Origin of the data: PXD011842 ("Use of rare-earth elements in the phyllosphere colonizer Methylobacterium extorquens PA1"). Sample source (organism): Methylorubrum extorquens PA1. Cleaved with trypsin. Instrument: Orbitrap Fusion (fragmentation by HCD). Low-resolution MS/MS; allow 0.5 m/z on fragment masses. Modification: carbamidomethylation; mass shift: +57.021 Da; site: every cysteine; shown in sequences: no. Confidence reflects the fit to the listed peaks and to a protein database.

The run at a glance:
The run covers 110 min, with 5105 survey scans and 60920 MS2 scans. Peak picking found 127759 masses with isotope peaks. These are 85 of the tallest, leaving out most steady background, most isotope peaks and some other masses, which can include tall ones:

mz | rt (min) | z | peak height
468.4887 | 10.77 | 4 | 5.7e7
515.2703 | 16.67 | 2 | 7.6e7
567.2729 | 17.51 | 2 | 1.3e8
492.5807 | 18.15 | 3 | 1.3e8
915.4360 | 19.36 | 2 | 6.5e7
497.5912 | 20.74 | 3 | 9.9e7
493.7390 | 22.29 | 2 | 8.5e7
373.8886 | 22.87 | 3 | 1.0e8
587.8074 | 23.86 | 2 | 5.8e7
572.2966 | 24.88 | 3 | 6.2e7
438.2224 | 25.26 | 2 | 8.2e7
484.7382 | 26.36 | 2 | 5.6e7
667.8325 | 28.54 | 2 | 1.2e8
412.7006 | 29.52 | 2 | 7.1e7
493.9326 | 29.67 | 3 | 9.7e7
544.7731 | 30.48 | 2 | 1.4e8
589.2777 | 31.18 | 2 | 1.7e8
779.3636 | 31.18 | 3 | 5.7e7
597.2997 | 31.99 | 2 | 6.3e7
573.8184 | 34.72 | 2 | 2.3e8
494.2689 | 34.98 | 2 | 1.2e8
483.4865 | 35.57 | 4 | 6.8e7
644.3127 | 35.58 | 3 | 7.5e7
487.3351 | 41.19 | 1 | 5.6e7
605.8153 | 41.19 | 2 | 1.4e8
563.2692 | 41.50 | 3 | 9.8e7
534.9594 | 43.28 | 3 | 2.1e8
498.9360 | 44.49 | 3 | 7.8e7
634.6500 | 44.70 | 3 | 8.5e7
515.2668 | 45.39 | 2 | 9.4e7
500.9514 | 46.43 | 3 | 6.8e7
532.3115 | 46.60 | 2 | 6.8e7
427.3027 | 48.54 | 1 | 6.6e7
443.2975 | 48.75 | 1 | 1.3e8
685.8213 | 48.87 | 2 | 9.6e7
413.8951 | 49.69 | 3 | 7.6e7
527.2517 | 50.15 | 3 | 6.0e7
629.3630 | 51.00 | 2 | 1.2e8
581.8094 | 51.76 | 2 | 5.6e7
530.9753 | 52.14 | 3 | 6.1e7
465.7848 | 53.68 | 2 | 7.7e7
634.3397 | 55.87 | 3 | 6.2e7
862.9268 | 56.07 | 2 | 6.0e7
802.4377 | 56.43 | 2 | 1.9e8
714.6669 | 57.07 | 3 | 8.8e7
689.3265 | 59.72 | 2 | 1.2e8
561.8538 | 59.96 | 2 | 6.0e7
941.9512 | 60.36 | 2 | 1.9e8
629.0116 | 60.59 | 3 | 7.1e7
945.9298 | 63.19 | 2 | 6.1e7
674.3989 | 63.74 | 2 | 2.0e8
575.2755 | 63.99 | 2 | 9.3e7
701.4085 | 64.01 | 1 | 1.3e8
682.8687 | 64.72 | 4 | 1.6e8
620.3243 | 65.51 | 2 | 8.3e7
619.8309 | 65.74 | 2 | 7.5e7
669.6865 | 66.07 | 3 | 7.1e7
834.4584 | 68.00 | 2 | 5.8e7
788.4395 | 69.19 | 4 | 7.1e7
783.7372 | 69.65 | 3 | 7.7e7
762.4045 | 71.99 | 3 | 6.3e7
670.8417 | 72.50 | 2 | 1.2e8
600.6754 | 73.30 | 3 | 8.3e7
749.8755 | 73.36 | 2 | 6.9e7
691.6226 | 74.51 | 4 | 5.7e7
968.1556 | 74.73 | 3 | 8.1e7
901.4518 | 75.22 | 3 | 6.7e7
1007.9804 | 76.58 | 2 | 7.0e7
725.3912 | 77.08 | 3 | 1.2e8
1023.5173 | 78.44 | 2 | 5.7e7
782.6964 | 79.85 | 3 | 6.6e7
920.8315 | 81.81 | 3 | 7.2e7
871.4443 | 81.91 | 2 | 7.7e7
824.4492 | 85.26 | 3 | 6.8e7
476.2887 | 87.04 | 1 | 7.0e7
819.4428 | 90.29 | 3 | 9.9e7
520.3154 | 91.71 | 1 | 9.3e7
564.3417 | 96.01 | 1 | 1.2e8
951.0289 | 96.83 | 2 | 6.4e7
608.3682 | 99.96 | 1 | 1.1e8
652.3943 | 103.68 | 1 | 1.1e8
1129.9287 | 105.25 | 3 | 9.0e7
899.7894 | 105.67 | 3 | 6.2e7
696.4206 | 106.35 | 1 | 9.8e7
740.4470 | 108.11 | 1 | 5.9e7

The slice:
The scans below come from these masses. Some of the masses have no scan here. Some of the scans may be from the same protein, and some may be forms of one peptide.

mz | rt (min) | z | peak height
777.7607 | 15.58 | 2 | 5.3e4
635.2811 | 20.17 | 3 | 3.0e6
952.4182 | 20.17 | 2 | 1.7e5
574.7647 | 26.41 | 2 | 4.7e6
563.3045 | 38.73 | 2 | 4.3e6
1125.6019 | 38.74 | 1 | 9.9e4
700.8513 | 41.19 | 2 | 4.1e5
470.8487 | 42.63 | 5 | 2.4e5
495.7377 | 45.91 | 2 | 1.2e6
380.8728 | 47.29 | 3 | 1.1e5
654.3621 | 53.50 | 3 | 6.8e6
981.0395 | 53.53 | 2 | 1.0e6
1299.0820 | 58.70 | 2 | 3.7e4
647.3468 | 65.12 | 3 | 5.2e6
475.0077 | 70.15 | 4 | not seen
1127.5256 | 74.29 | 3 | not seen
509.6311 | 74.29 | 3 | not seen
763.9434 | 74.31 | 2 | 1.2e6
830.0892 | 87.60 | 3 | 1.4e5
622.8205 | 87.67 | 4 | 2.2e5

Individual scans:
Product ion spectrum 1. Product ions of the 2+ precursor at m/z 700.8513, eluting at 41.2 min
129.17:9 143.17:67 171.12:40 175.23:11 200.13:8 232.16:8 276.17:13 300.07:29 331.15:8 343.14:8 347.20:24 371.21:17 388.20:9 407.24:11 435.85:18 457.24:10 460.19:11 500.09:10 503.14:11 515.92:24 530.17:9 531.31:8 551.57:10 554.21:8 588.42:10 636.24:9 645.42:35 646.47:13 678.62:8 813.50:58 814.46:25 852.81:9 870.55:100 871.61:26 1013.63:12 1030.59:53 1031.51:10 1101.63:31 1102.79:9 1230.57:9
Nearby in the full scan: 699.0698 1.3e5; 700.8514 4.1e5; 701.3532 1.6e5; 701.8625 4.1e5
Peptide matches:
1. GIEACGPAGQLATR (99%)
From: Gamma-glutamyltransferase (KEC54_05900, A0AAX3WKK1, Methylorubrum extorquens)
Peaks accounted for:
| m/z | ion |
|---|---|
| 175.23 | y1 |
| 276.17 | y2 |
| 347.20 | y3 |
| 460.19 | y4 |
| 588.42 | y5 |
| 645.42 | y6 |
| 813.50 | y8 |
| 407.24 | y8^2 |
| 870.55 | y9 |
| 435.85 | y9^2 |
| 1030.59 | y10 |
| 515.92 | y10^2 |
| 1101.63 | y11 |
| 551.57 | y11^2 |
| 1230.57 | y12 |
| 171.12 | b2 |
| 300.07 | b3 |
| 371.21 | b4 |
| 531.31 | b5 |
| 1013.63 | y10-NH3 |
| 143.17 | a2 |
| 646.47 | y6 13C |
| 814.46 | y8 13C |
| 871.61 | y9 13C |
| 1031.51 | y10 13C |
| 1102.79 | y11 13C |

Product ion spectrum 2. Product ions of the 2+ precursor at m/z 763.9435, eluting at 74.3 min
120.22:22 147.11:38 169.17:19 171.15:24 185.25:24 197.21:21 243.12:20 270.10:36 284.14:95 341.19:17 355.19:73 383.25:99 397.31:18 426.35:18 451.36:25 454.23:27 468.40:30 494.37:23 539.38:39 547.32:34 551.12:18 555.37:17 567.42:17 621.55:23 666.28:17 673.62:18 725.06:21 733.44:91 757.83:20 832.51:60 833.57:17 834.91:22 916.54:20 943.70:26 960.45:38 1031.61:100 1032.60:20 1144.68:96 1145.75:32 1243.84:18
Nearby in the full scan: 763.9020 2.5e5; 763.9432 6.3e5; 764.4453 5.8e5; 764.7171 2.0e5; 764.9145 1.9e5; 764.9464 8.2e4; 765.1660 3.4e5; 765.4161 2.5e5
Peptide matches:
1. LGLVLAQVGETADIK (99%)
From: Trigger factor (tig, A9W5F4, Methylorubrum extorquens)
Peaks accounted for:
| m/z | ion |
|---|---|
| 147.11 | y1 |
| 547.32 | y5 |
| 733.44 | y7 |
| 832.51 | y8 |
| 960.45 | y9 |
| 1031.61 | y10 |
| 1144.68 | y11 |
| 1243.84 | y12 |
| 171.15 | b2 |
| 284.14 | b3 |
| 383.25 | b4 |
| 567.42 | b6 |
| 243.12 | y2-NH3 |
| 468.40 | a5 |
| 539.38 | a6 |
| 1032.60 | y10 13C |
| 1145.75 | y11 13C |

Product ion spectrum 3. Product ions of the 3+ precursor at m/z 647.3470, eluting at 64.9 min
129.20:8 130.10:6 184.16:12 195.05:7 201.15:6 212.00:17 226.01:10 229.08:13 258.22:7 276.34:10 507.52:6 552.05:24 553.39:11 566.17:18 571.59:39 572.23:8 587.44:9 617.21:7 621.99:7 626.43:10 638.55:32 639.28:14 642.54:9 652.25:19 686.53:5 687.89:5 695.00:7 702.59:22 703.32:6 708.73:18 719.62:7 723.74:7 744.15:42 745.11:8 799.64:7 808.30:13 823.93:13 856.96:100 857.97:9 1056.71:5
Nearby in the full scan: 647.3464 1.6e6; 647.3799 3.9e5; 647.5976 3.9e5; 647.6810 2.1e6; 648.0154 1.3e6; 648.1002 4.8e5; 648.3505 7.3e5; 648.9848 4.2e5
Peptide matches:
1. NNPQALAELRAPLFEEK (90%)
From: Trigger factor (tig, A9W5F4, Methylorubrum extorquens)
Peaks accounted for:
| m/z | ion |
|---|---|
| 276.34 | y2 |
| 552.05 | y9^2 |
| 652.25 | y11^2 |
| 708.73 | y12^2 |
| 744.15 | y13^2 |
| 808.30 | y14^2 |
| 856.96 | y15^2 |
| 571.59 | y15^3 |
| 229.08 | b2 |
| 695.00 | b13^2 |
| 129.20 | y1-H2O |
| 258.22 | y2-H2O |
| 212.00 | b2-NH3 |
| 823.93 | b15-H2O^2 |
| 201.15 | a2 |
| 638.55 | b12^2 or b6 |

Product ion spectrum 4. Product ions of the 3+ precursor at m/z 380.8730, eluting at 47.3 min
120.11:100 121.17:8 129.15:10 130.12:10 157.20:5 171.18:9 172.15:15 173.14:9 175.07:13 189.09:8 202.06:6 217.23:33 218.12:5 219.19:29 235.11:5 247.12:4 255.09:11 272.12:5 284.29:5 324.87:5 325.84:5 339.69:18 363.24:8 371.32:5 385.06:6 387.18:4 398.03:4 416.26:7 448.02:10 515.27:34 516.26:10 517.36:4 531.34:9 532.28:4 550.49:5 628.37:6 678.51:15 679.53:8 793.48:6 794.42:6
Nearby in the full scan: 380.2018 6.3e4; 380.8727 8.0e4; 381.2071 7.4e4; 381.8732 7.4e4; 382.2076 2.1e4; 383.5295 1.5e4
Peptide matches:
1. FVTDFDRLK (99%)
From: Gamma-glutamyltransferase (KEC54_05900, A0AAX3WKK1, Methylorubrum extorquens)
Peaks accounted for:
| m/z | ion |
|---|---|
| 416.26 | y3 |
| 531.34 | y4 |
| 678.51 | y5 |
| 339.69 | y5^2 |
| 793.48 | y6 |
| 448.02 | y7^2 |
| 247.12 | b2 |
| 363.24 | b6^2 |
| 129.15 | y1-H2O |
| 219.19 | a2 |
| 120.11 | imm F |
| 679.53 | y5 13C |

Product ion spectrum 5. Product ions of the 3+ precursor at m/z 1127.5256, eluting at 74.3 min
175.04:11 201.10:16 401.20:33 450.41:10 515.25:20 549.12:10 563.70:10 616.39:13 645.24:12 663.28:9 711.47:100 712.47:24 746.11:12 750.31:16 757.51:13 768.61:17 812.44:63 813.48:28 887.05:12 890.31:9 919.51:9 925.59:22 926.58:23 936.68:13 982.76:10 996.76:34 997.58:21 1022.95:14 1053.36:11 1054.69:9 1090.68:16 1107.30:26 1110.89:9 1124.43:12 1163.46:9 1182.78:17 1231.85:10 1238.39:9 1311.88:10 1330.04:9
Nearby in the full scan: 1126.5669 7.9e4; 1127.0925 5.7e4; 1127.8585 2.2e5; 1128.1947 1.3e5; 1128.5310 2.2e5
Peptide matches:
1. LSSQFVFNNPNQTSACGCGESVAITPVNPER (90%)
From: Iron-sulfur cluster assembly accessory protein (KEC54_22415, A0AAX3WE24, Methylorubrum extorquens)
Peaks accounted for:
| m/z | ion |
|---|---|
| 175.04 | y1 |
| 401.20 | y3 |
| 515.25 | y4 |
| 711.47 | y6 |
| 812.44 | y7 |
| 925.59 | y8 |
| 996.76 | y9 |
| 1182.78 | y11 |
| 1311.88 | y12 |
| 1124.43 | y21^2 |
| 201.10 | b2 |
| 645.24 | b6-NH3 |
| 712.47 | y6 13C |
| 813.48 | y7 13C |
| 997.58 | y9 13C |

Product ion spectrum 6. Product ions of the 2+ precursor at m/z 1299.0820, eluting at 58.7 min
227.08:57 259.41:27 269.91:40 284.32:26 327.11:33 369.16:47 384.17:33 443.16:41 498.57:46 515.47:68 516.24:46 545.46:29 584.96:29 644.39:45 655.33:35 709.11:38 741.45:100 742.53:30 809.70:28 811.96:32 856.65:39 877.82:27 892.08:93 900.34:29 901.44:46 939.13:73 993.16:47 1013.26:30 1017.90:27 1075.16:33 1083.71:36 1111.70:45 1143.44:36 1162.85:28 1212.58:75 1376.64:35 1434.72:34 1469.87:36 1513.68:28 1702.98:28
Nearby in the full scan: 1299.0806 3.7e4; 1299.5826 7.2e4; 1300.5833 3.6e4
Peptide matches: no reliable match

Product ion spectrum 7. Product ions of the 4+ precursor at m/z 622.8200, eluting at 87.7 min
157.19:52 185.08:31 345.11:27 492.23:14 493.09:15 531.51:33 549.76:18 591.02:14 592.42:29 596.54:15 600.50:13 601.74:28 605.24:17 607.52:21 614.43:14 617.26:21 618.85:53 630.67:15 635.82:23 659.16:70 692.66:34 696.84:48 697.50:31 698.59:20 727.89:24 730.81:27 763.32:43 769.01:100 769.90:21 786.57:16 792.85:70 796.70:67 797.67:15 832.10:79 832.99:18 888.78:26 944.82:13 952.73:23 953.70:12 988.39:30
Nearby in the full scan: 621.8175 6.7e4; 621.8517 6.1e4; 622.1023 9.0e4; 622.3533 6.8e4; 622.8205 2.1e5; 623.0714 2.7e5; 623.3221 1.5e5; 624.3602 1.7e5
Peptide matches:
1. LADTLAQLAHAGLDDFYRGDIGR (99%)
From: Gamma-glutamyltransferase (KEC54_05900, A0AAX3WKK1, Methylorubrum extorquens)
Peaks accounted for:
| m/z | ion |
|---|---|
| 345.11 | y3 |
| 492.23 | y8^2 |
| 549.76 | y9^2 |
| 607.52 | y10^2 |
| 692.66 | y12^2 |
| 727.89 | y13^2 |
| 796.70 | y14^2 |
| 531.51 | y14^3 |
| 832.10 | y15^2 |
| 888.78 | y16^2 |
| 952.73 | y17^2 |
| 988.39 | y18^2 |
| 659.16 | y18^3 |
| 696.84 | y19^3 |
| 769.01 | y21^3 |
| 792.85 | y22^3 |
| 185.08 | b2 |
| 157.19 | a2 or y1-H2O |

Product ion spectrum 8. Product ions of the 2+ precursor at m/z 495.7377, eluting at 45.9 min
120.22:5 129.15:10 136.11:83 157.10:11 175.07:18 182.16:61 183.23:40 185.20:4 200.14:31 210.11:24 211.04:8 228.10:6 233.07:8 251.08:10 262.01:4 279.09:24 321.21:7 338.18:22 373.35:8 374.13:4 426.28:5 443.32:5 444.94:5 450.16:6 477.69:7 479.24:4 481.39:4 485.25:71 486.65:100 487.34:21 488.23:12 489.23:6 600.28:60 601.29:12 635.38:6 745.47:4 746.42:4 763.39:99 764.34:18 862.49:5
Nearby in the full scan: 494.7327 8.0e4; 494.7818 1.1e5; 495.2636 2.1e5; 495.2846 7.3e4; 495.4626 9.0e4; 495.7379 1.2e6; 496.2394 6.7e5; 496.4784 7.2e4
Peptide matches:
1. QVYDFYR (99%)
From: Trigger factor (tig, A9W5F4, Methylorubrum extorquens)
Peaks accounted for:
| m/z | ion |
|---|---|
| 175.07 | y1 |
| 338.18 | y2 |
| 485.25 | y3 |
| 600.28 | y4 |
| 763.39 | y5 |
| 862.49 | y6 |
| 228.10 | b2 |
| 157.10 | y1-H2O |
| 321.21 | y2-NH3 |
| 745.47 | y5-H2O |
| 746.42 | y5-NH3 |
| 210.11 | b2-H2O |
| 635.38 | b5-H2O |
| 200.14 | a2 |
| 486.65 | prec-H2O^2 |
| 120.22 | imm F |
| 136.11 | imm Y |
| 601.29 | y4 13C |
| 764.34 | y5 13C |

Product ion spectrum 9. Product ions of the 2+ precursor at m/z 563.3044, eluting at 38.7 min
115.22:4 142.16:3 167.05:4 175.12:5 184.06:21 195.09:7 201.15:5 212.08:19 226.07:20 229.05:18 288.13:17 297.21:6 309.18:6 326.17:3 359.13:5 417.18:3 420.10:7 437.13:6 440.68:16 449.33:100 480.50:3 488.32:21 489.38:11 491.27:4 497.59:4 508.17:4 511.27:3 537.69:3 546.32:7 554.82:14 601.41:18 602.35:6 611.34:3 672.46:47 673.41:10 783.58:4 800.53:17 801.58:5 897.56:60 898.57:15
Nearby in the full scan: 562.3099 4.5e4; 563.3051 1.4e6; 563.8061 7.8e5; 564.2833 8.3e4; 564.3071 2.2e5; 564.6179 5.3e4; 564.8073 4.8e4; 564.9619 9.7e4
Peptide matches:
1. NNPQALAELR (99%)
From: Trigger factor (tig, A9W5F4, Methylorubrum extorquens)
Peaks accounted for:
| m/z | ion |
|---|---|
| 175.12 | y1 |
| 288.13 | y2 |
| 417.18 | y3 |
| 488.32 | y4 |
| 601.41 | y5 |
| 672.46 | y6 |
| 800.53 | y7 |
| 897.56 | y8 |
| 449.33 | y8^2 |
| 229.05 | b2 |
| 326.17 | b3 |
| 212.08 | b2-NH3 |
| 309.18 | b3-NH3 |
| 437.13 | b4-NH3 |
| 508.17 | b5-NH3 |
| 201.15 | a2 |
| 602.35 | y5 13C |
| 673.41 | y6 13C |
| 801.58 | y7 13C |
| 898.57 | y8 13C |

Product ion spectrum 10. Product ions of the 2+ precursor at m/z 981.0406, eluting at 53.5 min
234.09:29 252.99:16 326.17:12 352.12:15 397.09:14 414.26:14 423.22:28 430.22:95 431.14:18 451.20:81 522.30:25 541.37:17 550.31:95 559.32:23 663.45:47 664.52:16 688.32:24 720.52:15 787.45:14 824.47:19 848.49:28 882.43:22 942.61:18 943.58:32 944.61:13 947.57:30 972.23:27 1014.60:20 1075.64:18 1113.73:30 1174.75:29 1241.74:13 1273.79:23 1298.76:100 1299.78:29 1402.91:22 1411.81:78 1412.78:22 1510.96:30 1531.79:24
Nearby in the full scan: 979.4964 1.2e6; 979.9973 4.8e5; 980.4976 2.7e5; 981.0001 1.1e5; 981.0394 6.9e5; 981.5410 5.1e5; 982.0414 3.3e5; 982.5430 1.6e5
Peptide matches:
1. VVDHVLGQVQVVEEPVSK (99%)
From: Trigger factor (tig, A9W5F4, Methylorubrum extorquens)
Peaks accounted for:
| m/z | ion |
|---|---|
| 234.09 | y2 |
| 430.22 | y4 |
| 559.32 | y5 |
| 688.32 | y6 |
| 787.45 | y7 |
| 1014.60 | y9 |
| 1113.73 | y10 |
| 1241.74 | y11 |
| 1298.76 | y12 |
| 1411.81 | y13 |
| 1510.96 | y14 |
| 824.47 | y15^2 |
| 451.20 | b4 |
| 550.31 | b5 |
| 663.45 | b6 |
| 720.52 | b7 |
| 848.49 | b8 |
| 947.57 | b9 |
| 1075.64 | b10 |
| 1174.75 | b11 |
| 1273.79 | b12 |
| 1402.91 | b13 |
| 1531.79 | b14 |
| 541.37 | y5-H2O |
| 423.22 | a4 |
| 522.30 | a5 |
| 972.23 | prec-H2O^2 |
| 431.14 | y4 13C |
| 664.52 | b6 13C |
| 1299.78 | y12 13C |
| 1412.78 | y13 13C |

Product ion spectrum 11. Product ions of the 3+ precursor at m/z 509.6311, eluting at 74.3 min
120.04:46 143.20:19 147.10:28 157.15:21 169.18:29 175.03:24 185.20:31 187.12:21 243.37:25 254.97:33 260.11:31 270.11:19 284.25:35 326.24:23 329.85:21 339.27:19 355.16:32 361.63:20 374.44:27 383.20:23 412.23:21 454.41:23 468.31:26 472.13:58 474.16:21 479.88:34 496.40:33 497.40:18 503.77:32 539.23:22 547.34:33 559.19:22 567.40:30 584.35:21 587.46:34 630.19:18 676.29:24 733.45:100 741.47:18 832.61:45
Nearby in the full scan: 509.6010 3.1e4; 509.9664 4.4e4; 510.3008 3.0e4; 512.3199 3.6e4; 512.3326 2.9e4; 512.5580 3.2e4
Same neutral mass as scan 2, in a different charge state and at about the same time. Recurring here: that scan's b3, b4, b6, y1, y5, y7 and y8.
Peptide matches:
1. LGLVLAQVGETADIK (99%)
From: Trigger factor (tig, A9W5F4, Methylorubrum extorquens)
Peaks accounted for:
| m/z | ion |
|---|---|
| 147.10 | y1 |
| 260.11 | y2 |
| 547.34 | y5 |
| 676.29 | y6 |
| 733.45 | y7 |
| 832.61 | y8 |
| 284.25 | b3 |
| 383.20 | b4 |
| 496.40 | b5 |
| 567.40 | b6 |
| 503.77 | prec-H2O^3 |

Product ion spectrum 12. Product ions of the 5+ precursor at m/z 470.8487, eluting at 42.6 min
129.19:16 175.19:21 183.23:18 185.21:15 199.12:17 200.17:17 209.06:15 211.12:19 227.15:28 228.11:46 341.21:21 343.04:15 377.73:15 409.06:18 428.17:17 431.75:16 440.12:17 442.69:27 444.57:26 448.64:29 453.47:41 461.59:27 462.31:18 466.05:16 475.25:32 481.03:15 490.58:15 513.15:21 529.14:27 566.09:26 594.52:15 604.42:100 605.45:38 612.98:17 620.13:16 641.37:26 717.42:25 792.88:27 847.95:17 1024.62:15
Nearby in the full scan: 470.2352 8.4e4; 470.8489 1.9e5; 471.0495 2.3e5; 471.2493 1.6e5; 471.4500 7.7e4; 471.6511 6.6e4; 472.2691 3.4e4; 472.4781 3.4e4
Peptide matches:
1. LNIAEPESTAHYHGLIEATKR (99%)
From: Gamma-glutamyltransferase (KEC54_05900, A0AAX3WKK1, Methylorubrum extorquens)
Peaks accounted for:
| m/z | ion |
|---|---|
| 175.19 | y1 |
| 475.25 | y4 |
| 604.42 | y5 |
| 717.42 | y6 |
| 1024.62 | y9 |
| 594.52 | y10^2 |
| 466.05 | y12^3 |
| 792.88 | y14^2 |
| 228.11 | b2 |
| 341.21 | b3 |
| 847.95 | y15-H2O^2 |
| 211.12 | b2-NH3 |
| 200.17 | a2 |
| 605.45 | y5 13C |

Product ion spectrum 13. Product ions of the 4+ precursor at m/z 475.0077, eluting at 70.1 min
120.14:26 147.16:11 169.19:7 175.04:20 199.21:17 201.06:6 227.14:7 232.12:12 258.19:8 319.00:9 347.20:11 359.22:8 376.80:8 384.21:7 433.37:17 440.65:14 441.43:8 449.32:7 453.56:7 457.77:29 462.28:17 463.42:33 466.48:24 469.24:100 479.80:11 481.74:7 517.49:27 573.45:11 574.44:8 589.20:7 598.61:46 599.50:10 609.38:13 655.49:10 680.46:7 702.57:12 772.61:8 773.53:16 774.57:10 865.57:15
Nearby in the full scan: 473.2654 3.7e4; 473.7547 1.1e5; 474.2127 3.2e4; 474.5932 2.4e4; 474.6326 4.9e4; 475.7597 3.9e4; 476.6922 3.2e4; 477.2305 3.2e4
Peptide matches:
1. RPFHTLIPALAAFDDGR (99%)
From: Gamma-glutamyltransferase (KEC54_05900, A0AAX3WKK1, Methylorubrum extorquens)
Peaks accounted for:
| m/z | ion |
|---|---|
| 175.04 | y1 |
| 232.12 | y2 |
| 347.20 | y3 |
| 462.28 | y4 |
| 573.45 | y11^2 |
| 201.06 | b3^2 |
| 865.57 | b7 |
| 481.74 | b8^2 |
| 517.49 | b9^2 |
| 384.21 | b3-NH3 |
| 609.38 | y5 or b11^2 |
| 120.14 | imm F |

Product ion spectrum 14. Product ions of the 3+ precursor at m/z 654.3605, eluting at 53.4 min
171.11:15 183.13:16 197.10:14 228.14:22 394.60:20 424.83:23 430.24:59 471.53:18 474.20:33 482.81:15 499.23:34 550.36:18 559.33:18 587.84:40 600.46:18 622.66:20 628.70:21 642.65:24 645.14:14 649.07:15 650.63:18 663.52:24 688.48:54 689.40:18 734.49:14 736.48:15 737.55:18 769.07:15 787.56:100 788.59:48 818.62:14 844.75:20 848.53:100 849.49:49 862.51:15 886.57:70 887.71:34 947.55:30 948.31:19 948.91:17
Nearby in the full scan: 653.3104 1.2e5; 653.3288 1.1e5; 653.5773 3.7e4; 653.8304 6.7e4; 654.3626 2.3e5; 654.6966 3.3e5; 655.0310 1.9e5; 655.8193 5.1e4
The same neutral mass as scan 10, at another charge and at about the same time. Shared peaks include scan 10's b5, b6, b8, b9, y4, y5, y6 and y7.
Peptide matches:
1. VVDHVLGQVQVVEEPVSK (99%)
From: Trigger factor (tig, A9W5F4, Methylorubrum extorquens)
Peaks accounted for:
| m/z | ion |
|---|---|
| 430.24 | y4 |
| 559.33 | y5 |
| 688.48 | y6 |
| 787.56 | y7 |
| 886.57 | y8 |
| 550.36 | b5 |
| 663.52 | b6 |
| 848.53 | b8 |
| 424.83 | b8^2 |
| 947.55 | b9 |
| 474.20 | b9^2 |
| 587.84 | b11^2 |
| 689.40 | y6 13C |
| 788.59 | y7 13C |
| 849.49 | b8 13C |
| 887.71 | y8 13C |

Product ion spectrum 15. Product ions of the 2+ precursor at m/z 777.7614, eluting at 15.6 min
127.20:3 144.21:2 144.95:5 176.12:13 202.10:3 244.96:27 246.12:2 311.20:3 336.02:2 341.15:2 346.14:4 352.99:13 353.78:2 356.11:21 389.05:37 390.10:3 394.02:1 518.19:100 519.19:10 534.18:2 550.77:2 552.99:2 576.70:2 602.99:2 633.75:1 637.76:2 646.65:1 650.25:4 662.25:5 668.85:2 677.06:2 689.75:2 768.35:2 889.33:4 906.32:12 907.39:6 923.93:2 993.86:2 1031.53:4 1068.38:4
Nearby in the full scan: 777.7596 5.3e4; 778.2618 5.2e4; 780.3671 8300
Peptide matches: unidentified

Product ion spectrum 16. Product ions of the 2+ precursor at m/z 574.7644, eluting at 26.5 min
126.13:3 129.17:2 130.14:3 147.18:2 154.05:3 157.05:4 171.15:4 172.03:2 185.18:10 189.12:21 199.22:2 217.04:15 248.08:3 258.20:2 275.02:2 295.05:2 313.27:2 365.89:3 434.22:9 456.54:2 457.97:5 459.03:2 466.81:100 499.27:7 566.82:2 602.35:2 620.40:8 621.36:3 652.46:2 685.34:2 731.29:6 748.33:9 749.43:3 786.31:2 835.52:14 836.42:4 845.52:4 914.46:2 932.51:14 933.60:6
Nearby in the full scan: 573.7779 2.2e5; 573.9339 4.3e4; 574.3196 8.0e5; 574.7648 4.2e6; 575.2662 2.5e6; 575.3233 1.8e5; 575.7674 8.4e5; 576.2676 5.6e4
Peptide matches:
1. SEPSQADWTK (99%)
From: Invasion-associated locus B family protein (BK022_24090, A0A1S1P127, Methylorubrum extorquens)
Peaks accounted for:
| m/z | ion |
|---|---|
| 147.18 | y1 |
| 248.08 | y2 |
| 434.22 | y3 |
| 620.40 | y5 |
| 748.33 | y6 |
| 835.52 | y7 |
| 932.51 | y8 |
| 466.81 | y8^2 |
| 217.04 | b2 |
| 129.17 | y1-H2O |
| 130.14 | y1-NH3 |
| 731.29 | y6-NH3 |
| 914.46 | y8-H2O |
| 189.12 | a2 |
| 621.36 | y5 13C |
| 749.43 | y6 13C |
| 836.42 | y7 13C |
| 933.60 | y8 13C |

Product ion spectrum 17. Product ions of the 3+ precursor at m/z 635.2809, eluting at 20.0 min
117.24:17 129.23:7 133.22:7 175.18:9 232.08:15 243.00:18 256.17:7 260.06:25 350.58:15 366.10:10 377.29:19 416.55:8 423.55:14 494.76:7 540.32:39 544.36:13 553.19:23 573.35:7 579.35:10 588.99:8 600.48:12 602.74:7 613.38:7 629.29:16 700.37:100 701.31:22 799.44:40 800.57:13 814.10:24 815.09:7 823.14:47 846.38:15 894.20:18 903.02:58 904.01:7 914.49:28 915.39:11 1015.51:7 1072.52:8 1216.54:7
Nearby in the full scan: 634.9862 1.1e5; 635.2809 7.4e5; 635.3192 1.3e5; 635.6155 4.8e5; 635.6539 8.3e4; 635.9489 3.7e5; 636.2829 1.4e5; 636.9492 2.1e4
Peptide matches:
1. VCGKDQGSGTDVCYTTR (99%)
From: Invasion-associated locus B family protein (BK022_24090, A0A1S1P127, Methylorubrum extorquens)
Peaks accounted for:
| m/z | ion |
|---|---|
| 175.18 | y1 |
| 377.29 | y3 |
| 540.32 | y4 |
| 700.37 | y5 |
| 799.44 | y6 |
| 914.49 | y7 |
| 1015.51 | y8 |
| 1072.52 | y9 |
| 1216.54 | y11 |
| 823.14 | y15^2 |
| 903.02 | y16^2 |
| 260.06 | b2 |
| 416.55 | b8^2 |
| 553.19 | b11^2 |
| 602.74 | b12^2 |
| 814.10 | y15-H2O^2 |
| 544.36 | b11-H2O^2 |
| 232.08 | a2 |
| 629.29 | prec-H2O^3 |
| 701.31 | y5 13C |
| 800.57 | y6 13C |
| 915.39 | y7 13C |

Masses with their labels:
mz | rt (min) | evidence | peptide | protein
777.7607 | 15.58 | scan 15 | unlabelled | -
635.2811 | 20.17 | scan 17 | VCGKDQGSGTDVCYTTR | Invasion-associated locus B family protein (A0A1S1P127)
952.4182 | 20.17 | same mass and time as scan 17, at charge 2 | VCGKDQGSGTDVCYTTR | Invasion-associated locus B family protein (A0A1S1P127)
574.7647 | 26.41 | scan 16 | SEPSQADWTK | Invasion-associated locus B family protein (A0A1S1P127)
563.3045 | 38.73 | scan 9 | NNPQALAELR | tig
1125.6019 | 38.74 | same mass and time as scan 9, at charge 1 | NNPQALAELR | tig
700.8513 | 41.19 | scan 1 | GIEACGPAGQLATR | Gamma-glutamyltransferase (A0AAX3WKK1)
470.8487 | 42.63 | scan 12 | LNIAEPESTAHYHGLIEATKR | Gamma-glutamyltransferase (A0AAX3WKK1)
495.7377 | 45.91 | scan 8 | QVYDFYR | tig
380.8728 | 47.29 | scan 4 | FVTDFDRLK | Gamma-glutamyltransferase (A0AAX3WKK1)
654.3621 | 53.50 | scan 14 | VVDHVLGQVQVVEEPVSK | tig
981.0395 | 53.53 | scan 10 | VVDHVLGQVQVVEEPVSK | tig
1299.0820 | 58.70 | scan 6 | unlabelled | -
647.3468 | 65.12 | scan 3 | NNPQALAELRAPLFEEK | tig
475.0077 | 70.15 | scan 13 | RPFHTLIPALAAFDDGR | Gamma-glutamyltransferase (A0AAX3WKK1)
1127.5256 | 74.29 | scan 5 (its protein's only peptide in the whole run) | LSSQFVFNNPNQTSACGCGESVAITPVNPER | Iron-sulfur cluster assembly accessory protein (A0AAX3WE24) (rests on one peptide)
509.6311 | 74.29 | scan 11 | LGLVLAQVGETADIK | tig
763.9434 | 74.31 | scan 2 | LGLVLAQVGETADIK | tig
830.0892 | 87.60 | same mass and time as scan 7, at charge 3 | LADTLAQLAHAGLDDFYRGDIGR | Gamma-glutamyltransferase (A0AAX3WKK1)
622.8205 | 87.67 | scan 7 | LADTLAQLAHAGLDDFYRGDIGR | Gamma-glutamyltransferase (A0AAX3WKK1)

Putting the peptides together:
- Scans 1, 4, 7, 12 and 13: 5 peptides of Gamma-glutamyltransferase (KEC54_05900, A0AAX3WKK1, Methylorubrum extorquens). These scans cover residues 71-84, 189-211, 271-291, 299-307 and 401-417 of its 531 residues.
- Scans 2, 3, 8, 9, 10, 11 and 14: 5 peptides of Trigger factor (tig, A9W5F4, Methylorubrum extorquens). These scans cover residues 363-377 and 400-441 of its 478 residues.
- Scans 16 and 17: 2 peptides of Invasion-associated locus B family protein (BK022_24090, A0A1S1P127, Methylorubrum extorquens). These scans cover residues 75-101 of its 267 residues.